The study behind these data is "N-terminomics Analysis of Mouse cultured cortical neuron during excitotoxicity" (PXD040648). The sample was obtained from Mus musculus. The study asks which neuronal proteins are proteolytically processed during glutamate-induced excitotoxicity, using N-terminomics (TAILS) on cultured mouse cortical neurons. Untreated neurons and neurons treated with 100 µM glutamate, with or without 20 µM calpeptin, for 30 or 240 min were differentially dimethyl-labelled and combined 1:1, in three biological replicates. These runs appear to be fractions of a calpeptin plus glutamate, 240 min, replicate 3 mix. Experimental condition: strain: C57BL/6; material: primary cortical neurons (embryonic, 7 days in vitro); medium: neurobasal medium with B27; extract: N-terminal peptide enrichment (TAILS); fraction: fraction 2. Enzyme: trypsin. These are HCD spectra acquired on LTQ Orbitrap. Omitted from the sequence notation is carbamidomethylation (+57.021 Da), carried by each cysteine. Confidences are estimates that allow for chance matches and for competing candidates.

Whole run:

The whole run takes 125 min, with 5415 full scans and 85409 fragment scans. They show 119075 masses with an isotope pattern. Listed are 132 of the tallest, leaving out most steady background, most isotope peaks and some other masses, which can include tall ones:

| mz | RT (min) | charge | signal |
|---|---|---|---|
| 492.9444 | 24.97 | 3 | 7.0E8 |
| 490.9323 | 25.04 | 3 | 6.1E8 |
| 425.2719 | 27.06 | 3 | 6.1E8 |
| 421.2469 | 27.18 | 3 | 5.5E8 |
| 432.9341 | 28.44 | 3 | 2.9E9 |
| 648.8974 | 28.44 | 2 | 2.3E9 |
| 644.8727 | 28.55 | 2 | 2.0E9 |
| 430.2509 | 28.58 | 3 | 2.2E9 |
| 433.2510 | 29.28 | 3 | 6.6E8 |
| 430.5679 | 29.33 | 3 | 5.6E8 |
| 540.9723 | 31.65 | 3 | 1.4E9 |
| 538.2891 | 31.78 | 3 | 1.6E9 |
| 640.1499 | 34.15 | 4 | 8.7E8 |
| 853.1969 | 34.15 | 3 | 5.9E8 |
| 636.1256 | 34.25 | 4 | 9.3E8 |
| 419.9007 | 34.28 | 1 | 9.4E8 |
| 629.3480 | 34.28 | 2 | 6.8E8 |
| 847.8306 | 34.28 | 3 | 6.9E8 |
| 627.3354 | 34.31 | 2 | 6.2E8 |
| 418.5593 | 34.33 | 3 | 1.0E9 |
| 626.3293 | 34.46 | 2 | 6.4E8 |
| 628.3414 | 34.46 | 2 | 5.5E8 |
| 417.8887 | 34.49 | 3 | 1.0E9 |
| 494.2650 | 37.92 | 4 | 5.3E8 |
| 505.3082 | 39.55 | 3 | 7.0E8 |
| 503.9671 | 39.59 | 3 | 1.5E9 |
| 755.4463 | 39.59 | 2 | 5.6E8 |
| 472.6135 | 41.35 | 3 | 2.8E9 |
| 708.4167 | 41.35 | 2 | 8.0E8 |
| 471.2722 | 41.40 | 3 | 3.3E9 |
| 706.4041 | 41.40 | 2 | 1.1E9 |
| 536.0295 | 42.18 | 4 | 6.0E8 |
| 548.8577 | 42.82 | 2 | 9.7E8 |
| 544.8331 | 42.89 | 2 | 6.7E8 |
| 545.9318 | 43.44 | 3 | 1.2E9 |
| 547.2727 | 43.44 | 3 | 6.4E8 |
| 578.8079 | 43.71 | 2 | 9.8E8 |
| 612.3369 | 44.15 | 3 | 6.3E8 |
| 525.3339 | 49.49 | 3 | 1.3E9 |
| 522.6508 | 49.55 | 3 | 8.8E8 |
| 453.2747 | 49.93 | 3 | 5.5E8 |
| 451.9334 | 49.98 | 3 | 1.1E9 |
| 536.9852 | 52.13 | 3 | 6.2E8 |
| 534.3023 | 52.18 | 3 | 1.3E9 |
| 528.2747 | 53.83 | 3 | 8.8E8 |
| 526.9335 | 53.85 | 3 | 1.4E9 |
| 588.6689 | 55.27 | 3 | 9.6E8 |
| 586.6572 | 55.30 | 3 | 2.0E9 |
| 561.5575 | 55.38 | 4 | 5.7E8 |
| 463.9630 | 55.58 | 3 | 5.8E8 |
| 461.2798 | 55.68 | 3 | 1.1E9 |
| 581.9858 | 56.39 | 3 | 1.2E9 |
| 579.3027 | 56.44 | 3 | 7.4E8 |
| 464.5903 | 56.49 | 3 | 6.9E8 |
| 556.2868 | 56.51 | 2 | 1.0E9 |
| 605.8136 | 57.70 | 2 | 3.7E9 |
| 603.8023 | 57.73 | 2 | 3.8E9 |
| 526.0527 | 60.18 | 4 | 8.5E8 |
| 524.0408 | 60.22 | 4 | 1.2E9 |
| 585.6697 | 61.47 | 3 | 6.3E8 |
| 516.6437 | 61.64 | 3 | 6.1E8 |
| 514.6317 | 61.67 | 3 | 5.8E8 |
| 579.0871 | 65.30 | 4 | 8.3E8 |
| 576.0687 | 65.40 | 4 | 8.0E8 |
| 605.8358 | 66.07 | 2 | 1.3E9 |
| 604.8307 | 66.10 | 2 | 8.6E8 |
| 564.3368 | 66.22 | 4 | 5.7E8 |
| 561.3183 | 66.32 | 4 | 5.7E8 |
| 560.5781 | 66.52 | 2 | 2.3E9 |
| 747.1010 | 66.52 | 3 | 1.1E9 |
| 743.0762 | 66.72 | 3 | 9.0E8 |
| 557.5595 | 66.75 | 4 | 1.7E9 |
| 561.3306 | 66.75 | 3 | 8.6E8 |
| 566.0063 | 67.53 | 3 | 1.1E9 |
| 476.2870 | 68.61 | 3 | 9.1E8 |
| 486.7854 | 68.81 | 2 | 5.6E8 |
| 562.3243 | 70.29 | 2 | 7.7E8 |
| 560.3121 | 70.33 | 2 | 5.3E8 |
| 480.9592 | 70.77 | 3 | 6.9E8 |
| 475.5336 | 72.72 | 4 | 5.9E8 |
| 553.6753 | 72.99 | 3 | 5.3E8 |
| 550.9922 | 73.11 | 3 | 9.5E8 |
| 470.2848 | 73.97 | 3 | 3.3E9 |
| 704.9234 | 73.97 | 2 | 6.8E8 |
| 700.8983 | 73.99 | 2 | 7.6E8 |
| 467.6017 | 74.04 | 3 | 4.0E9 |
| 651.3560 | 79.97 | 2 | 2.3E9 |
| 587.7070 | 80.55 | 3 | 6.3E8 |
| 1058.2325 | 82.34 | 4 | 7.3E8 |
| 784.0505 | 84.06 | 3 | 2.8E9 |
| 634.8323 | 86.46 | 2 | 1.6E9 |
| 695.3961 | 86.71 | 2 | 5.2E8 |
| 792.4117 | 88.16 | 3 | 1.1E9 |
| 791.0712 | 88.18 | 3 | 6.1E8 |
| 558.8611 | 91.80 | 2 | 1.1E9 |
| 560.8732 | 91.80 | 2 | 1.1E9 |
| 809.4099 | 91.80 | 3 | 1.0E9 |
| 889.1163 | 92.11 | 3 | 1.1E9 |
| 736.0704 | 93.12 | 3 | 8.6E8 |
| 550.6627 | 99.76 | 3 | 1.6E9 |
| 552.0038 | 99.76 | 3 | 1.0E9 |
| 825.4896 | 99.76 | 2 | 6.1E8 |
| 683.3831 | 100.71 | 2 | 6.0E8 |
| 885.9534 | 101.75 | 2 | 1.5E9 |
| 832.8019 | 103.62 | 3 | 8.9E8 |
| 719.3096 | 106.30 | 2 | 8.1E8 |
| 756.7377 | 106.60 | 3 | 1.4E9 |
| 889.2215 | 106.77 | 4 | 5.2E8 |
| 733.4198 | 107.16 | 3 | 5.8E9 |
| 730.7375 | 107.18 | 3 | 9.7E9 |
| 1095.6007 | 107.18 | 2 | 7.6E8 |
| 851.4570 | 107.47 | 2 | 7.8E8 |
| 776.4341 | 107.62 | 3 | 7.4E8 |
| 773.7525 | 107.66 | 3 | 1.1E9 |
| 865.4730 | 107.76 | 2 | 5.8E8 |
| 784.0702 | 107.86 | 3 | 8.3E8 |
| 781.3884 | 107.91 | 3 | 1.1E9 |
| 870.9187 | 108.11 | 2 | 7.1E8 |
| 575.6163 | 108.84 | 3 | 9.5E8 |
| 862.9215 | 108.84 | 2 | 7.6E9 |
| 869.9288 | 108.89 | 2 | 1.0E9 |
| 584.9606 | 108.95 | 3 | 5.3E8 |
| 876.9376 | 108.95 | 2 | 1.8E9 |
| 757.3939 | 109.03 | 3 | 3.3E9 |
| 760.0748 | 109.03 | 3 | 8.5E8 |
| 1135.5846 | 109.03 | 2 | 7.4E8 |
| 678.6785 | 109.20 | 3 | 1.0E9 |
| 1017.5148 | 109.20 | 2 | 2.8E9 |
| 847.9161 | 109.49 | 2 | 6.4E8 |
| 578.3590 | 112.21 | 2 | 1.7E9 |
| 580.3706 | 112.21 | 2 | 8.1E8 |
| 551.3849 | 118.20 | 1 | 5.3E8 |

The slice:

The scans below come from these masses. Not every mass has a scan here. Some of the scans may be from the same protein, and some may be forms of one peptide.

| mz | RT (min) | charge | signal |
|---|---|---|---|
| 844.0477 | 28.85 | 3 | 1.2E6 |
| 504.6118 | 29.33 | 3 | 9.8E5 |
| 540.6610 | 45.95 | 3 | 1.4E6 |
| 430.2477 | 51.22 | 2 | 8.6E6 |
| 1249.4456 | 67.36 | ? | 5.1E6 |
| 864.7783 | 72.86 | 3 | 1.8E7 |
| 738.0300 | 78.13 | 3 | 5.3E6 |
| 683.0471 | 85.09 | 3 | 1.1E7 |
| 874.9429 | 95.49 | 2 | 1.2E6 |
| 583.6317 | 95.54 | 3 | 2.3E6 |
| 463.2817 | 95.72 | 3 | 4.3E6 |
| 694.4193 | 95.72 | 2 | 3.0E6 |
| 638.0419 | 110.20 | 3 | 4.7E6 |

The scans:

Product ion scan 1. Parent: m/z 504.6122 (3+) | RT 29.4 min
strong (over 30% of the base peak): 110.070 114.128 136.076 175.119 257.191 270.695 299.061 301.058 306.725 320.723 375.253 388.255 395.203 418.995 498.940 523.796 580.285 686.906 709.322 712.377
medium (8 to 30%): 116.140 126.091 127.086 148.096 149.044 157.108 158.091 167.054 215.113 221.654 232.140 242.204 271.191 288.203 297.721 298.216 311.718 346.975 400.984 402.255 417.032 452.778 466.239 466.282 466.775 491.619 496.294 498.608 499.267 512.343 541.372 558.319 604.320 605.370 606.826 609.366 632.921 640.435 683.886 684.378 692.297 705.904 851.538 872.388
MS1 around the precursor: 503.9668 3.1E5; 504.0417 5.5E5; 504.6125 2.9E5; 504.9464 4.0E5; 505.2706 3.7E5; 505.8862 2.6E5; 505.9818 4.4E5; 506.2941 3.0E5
Interpretation: EK(me2)K(me2)VVYENAYGR
Conf.: 85%
Could also be: none of these (15%)
From: Thioredoxin reductase 1, cytoplasmic (Txnrd1, Q9JMH6)
Assignments: immonium Y 136.08, y1-H2O 157.11, y1-NH3 158.09, y1 175.12, y2-NH3 215.11, b3++ 221.65, y2 232.14, b4++ 271.19, b5-H2O++ 311.72, b5++ 320.72, y3 395.20, b6++ 402.26, y4 466.24, b7++ 466.78, prec-H2O+++ 498.61, prec-NH3+++ 498.94, b8++ 523.80, b4 541.37, y5 580.29, b5 640.44, y6-NH3 692.30, y6 709.32, y7 872.39

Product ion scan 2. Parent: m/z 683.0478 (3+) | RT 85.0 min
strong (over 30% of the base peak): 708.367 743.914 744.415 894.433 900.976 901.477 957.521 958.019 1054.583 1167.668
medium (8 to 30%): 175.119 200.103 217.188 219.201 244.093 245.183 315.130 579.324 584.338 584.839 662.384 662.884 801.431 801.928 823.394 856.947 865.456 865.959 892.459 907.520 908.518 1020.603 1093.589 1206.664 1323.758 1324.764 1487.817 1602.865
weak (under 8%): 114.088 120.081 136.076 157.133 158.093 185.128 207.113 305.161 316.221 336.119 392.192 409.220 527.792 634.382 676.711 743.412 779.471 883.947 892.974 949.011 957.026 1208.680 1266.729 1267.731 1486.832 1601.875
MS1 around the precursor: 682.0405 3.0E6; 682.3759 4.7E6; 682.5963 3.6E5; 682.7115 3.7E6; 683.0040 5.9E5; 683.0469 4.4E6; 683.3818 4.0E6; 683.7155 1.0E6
Interpretation: (me2+4)-TIAQDYGVLK(me2+4)ADEGISFR
Conf.: 90%
From: Peroxiredoxin-1 (Prdx1, P35700)
Assignments: immonium F 120.08, immonium Y 136.08, int(IA-CO) 157.13, y1-NH3 158.09, y1 175.12, int(IA) 185.13, int(AQ) 200.10, a2 219.20, int(QD) 244.09, y2-NH3 305.16, int(AQD) 315.13, int(DYG) 336.12, y3-NH3 392.19, y3 409.22, y9++ 527.79, y5 579.32, y10++ 584.34, y10++ isotope 584.84, y12++ 662.38, y12++ isotope 662.88, y6 708.37, y13++ 743.91, y13++ isotope 744.42, y14++ 801.43, y14++ isotope 801.93, y7 823.39, y15-NH3++ 856.95, y15++ 865.46, y15++ isotope 865.96, y16-NH3++ 892.46, y8 894.43, y16++ 900.98, y16++ isotope 901.48, y17-NH3++ 949.01, y17++ 957.52, y17++ isotope 958.02, y9 1054.58, y10 1167.67, y11 1266.73, y11 isotope 1267.73, y12 1323.76, y12 isotope 1324.76, y13 1486.83

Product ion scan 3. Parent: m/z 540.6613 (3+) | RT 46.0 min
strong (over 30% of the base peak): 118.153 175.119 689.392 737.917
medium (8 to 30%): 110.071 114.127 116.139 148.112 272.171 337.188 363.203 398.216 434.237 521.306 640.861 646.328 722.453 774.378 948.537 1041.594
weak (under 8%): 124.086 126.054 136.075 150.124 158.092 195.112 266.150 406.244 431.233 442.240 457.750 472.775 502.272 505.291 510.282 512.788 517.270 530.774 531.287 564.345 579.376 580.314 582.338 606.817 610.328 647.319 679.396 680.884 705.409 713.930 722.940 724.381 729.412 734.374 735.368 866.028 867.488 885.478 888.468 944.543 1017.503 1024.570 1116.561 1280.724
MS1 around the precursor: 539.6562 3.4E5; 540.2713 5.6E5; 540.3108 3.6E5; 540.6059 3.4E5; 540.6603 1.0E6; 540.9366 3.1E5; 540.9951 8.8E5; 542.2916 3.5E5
Interpretation: (me2+4)-LPPPAAPPPAPPPGRR
Conf.: 90%
From: FMR1 autosomal homolog 2 (Fxr2, A0A991EKZ2)
Assignments: a1 118.15, y1-NH3 158.09, y1 175.12, int(PP) 195.11, int(PPA) 266.15, int(PPAA) 337.19, int(PPPA) 363.20, int(PPPAA) 434.24, y9++ 472.78, int(PPPGR) 505.29, y10-NH3++ 512.79, y10++ 521.31, b6 579.38, y5 582.34, y13++ 640.86, y6 679.40, y14-NH3++ 680.88, y14++ 689.39, y15-NH3++ 729.41, y15++ 737.92, y9 944.54, y10-NH3 1024.57, y10 1041.59, y13 1280.72

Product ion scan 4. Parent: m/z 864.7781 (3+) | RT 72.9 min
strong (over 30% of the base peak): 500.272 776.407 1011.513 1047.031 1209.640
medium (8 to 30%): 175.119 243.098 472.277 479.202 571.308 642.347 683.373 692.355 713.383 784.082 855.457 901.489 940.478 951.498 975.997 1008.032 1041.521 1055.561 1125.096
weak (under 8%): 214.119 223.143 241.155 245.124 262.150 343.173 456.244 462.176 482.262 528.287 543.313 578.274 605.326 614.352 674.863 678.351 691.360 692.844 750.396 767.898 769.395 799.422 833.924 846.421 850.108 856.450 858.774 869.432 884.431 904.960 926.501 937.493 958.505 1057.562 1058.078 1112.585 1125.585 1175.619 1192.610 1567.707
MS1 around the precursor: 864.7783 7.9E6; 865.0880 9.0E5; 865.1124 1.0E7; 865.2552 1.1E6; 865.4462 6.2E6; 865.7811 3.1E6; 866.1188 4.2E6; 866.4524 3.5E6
Interpretation: no confident match

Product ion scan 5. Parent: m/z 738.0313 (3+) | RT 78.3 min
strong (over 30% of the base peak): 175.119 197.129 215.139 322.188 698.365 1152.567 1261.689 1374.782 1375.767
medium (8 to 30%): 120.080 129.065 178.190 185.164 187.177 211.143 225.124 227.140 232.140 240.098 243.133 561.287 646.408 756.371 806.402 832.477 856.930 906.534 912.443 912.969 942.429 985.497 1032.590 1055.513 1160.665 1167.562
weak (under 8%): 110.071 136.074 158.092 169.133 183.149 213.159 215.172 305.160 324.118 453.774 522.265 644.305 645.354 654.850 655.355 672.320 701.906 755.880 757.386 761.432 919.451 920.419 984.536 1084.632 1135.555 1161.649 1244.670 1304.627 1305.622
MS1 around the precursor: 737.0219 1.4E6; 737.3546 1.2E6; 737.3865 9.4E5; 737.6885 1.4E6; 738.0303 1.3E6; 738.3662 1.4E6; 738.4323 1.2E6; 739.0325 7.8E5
Interpretation: ELEQTTDSK(me2)PLGESFAEFR
Conf.: 90%
From: Synergin gamma (Synrg, Q5SV85)
Assignments: immonium F 120.08, y1-NH3 158.09, y1 175.12, int(PL-CO) 183.15, int(PL) 211.14, a2 215.14, b2-H2O 225.12, b2 243.13, y2-NH3 305.16, y2 322.19, y4 522.27, y11++ 654.85, y11++ isotope 655.36, y12++ 698.37, y13++ 755.88, y6 756.37, y14++ 806.40, y15++ 856.93, y16-NH3++ 912.44, y8 942.43, y9 1055.51, y10-NH3 1135.56, y10 1152.57

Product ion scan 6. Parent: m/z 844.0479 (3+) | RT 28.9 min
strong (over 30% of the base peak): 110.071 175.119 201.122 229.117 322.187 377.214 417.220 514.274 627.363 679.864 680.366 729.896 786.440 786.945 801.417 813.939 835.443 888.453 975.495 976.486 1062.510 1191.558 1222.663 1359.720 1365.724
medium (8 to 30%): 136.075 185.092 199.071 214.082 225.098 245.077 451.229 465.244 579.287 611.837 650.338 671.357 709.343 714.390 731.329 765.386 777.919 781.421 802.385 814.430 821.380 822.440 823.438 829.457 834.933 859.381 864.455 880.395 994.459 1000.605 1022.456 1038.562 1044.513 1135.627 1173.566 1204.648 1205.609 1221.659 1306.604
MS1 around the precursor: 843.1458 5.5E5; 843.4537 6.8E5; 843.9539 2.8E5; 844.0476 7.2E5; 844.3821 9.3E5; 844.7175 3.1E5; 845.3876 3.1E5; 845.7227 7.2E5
Interpretation: GGSGGGSDK(me2)AGYTTDESSSSSLHTTR
Conf.: 75%
Could also be: none of these (25%)
From: FMR1 autosomal homolog 2 (Fxr2, A0A991EKZ2), if the peptide is right
Assignments: immonium H 110.07, immonium Y 136.08, y1 175.12, y3 377.21, y4 514.27, y5 627.36, y6 714.39, b9 731.33, y7 801.42, b11 859.38, y8 888.45, y9 975.50, a12 994.46, b12 1022.46, y10-H2O 1044.51, y10 1062.51, y11-H2O 1173.57, y11 1191.56, y12 1306.60

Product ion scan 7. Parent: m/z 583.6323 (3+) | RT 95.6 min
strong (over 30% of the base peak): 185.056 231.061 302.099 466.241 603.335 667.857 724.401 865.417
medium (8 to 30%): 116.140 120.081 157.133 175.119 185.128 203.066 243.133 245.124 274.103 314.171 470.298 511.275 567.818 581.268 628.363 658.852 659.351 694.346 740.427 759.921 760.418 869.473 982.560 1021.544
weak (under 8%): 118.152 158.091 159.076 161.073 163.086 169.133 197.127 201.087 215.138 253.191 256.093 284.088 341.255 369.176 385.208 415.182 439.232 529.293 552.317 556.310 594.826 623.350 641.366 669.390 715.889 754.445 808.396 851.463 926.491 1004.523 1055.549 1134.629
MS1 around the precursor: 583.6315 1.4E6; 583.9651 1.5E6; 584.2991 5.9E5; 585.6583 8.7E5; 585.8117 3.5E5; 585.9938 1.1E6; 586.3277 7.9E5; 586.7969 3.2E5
Interpretation: DDALEAIK(me2)GNLDGFSR
Conf.: 90%
From: Synergin gamma (Synrg, Q5SV85)
Assignments: immonium F 120.08, int(AL-CO) 157.13, y1-NH3 158.09, y1 175.12, int(AL) 185.13, int(EA) 201.09, a2 203.07, int(LE-CO) 215.14, b2 231.06, int(LE) 243.13, y2-NH3 245.12, a3 274.10, b3-H2O 284.09, b3 302.10, int(ALE) 314.17, int(AIK(me2)) 341.26, int(ALEA) 385.21, b4 415.18, y4 466.24, int(EAIK(me2)) 470.30, y9++ 511.28, y10++ 567.82, y5 581.27, y11-NH3++ 594.83, y11++ 603.34, y12-H2O++ 658.85, y12-H2O++ isotope 659.35, y12++ 667.86, y6 694.35, y13-NH3++ 715.89, y13++ 724.40, y14++ 759.92, y14++ isotope 760.42, y7 808.40, y8 865.42, y9-NH3 1004.52, y9 1021.54, y10 1134.63

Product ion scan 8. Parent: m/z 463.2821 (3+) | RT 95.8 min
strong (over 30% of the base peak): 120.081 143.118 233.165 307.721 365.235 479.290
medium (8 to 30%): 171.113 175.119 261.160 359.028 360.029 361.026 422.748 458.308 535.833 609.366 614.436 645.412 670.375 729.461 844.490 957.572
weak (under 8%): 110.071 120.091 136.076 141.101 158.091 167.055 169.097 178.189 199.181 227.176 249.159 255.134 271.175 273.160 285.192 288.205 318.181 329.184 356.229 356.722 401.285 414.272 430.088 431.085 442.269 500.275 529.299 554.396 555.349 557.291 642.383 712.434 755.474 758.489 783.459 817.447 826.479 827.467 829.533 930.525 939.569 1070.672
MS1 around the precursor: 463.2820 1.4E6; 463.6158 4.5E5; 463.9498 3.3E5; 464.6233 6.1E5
Interpretation: GLFIIDDK(me2)GILR
Conf.: 90%
From: Peroxiredoxin-1 (Prdx1, P35700)
Assignments: immonium F 120.08, a2 143.12, y1-NH3 158.09, b2 171.11, y1 175.12, int(II-CO) 199.18, int(II) 227.18, int(LF-CO) 233.17, int(LF) 261.16, y2-NH3 271.18, y2 288.21, y5++ 307.72, b3 318.18, int(DK(me2)G) 329.18, y6-H2O++ 356.23, y6-NH3++ 356.72, y6++ 365.24, y3 401.29, y7++ 422.75, int(DK(me2)GI) 442.27, y4 458.31, y8++ 479.29, int(IDDK(me2)) 500.28, y9++ 535.83, y10++ 609.37, y5 614.44, y6-NH3 712.43, y6 729.46, y7-H2O 826.48, y7-NH3 827.47, y7 844.49, b8 930.53, y8-H2O 939.57, y8 957.57

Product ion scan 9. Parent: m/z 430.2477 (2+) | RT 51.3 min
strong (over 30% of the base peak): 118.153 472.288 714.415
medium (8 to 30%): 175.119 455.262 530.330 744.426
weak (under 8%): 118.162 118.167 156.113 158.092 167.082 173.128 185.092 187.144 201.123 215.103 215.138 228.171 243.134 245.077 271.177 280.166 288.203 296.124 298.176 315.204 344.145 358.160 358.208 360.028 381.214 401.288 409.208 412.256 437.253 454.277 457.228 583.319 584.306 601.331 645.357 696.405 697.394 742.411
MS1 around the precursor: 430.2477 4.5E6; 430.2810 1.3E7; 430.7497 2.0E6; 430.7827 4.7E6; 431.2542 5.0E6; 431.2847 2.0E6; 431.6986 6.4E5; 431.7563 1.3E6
Interpretation: (me2)-SVDEIIR
Conf.: 90%
From: Peroxiredoxin-1 (Prdx1, P35700)
Assignments: y1-NH3 158.09, y1 175.12, a2 187.14, b2 215.14, y2-NH3 271.18, y2 288.20, y3 401.29, y4 530.33, y5 645.36, y6 744.43

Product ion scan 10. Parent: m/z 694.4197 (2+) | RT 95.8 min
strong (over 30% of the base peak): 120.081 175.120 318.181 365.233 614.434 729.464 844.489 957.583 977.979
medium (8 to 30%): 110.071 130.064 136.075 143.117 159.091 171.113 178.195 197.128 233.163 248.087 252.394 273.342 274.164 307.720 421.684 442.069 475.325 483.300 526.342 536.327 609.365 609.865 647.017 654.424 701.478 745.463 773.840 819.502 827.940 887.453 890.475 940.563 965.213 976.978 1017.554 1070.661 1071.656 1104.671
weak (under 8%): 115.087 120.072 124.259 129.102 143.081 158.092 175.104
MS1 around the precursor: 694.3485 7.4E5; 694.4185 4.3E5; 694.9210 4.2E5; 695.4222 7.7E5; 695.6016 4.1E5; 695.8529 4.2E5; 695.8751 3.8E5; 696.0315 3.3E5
Same neutral mass as scan 8, in a different charge state and at about the same time. Shared peaks include scan 8's b3, y1, y5, y6, y6++, y7, y8 and y10++.
Interpretation: GLFIIDDK(me2)GILR
Conf.: 85%
Could also be: none of these (15%)
From: Peroxiredoxin-1 (Prdx1, P35700)
Assignments: immonium F 120.08, a2 143.12, y1-NH3 158.09, b2 171.11, y1 175.12, b3 318.18, y6++ 365.23, b5-H2O 526.34, y10++ 609.37, y5 614.43, y6 729.46, y7 844.49, y8 957.58, y9 1070.66, y9 isotope 1071.66

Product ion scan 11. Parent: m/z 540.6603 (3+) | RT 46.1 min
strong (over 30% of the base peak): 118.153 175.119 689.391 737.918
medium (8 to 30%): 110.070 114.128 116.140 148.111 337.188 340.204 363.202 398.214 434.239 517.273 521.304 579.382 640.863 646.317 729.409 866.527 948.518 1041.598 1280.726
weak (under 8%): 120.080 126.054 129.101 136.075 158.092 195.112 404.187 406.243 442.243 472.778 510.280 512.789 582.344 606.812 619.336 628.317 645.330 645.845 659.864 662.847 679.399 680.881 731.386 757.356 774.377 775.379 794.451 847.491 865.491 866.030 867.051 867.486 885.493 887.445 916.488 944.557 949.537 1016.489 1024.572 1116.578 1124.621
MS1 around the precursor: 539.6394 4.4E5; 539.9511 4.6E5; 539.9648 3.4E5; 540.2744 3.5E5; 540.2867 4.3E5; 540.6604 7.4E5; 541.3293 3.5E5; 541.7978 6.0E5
The same precursor as scan 3 and at about the same time. Recurring here: scan 3's y6, y9++, y10, y10++, y13, y13++, y14++ and y15++.
Interpretation: (me2+4)-LPPPAAPPPAPPPGRR
Conf.: 90%
From: FMR1 autosomal homolog 2 (Fxr2, A0A991EKZ2)
Assignments: a1 118.15, y1-NH3 158.09, y1 175.12, int(PP) 195.11, int(PPAA) 337.19, y6++ 340.20, int(PPPA) 363.20, int(PPPAA) 434.24, y9++ 472.78, y10-NH3++ 512.79, y10++ 521.30, b6 579.38, y5 582.34, y13++ 640.86, y6 679.40, y14-NH3++ 680.88, y14++ 689.39, y15-NH3++ 729.41, y15++ 737.92, y8 847.49, y10-NH3 1024.57, y10 1041.60, y13 1280.73

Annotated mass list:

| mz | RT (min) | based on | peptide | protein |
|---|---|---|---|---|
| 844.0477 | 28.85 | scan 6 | GGSGGGSDK(me2)AGYTTDESSSSSLHTTR (uncertain) | Fxr2, if the peptide is right |
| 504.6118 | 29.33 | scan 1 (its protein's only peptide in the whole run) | EK(me2)K(me2)VVYENAYGR | Txnrd1 (rests on one peptide) |
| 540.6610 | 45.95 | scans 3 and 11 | (me2+4)-LPPPAAPPPAPPPGRR | Fxr2 |
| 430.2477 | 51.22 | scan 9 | (me2)-SVDEIIR | Prdx1 |
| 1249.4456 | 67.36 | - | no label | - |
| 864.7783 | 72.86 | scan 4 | no label | - |
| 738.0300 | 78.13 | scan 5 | ELEQTTDSK(me2)PLGESFAEFR | Synrg |
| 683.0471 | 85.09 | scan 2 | (me2+4)-TIAQDYGVLK(me2+4)ADEGISFR | Prdx1 |
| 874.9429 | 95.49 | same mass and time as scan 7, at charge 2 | DDALEAIK(me2)GNLDGFSR | Synrg |
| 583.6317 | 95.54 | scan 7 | DDALEAIK(me2)GNLDGFSR | Synrg |
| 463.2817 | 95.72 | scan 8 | GLFIIDDK(me2)GILR | Prdx1 |
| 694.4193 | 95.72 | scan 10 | GLFIIDDK(me2)GILR | Prdx1 |
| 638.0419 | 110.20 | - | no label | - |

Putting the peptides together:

- Scans 2, 8, 9 and 10: 3 peptides of Peroxiredoxin-1 (Prdx1, P35700). These scans cover residues 111-140 and 152-158 of its 199 residues.
- Scans 5 and 7: 2 peptides of Synergin gamma (Synrg, Q5SV85). These scans cover residues 164-179 and 540-558 of its 1306 residues.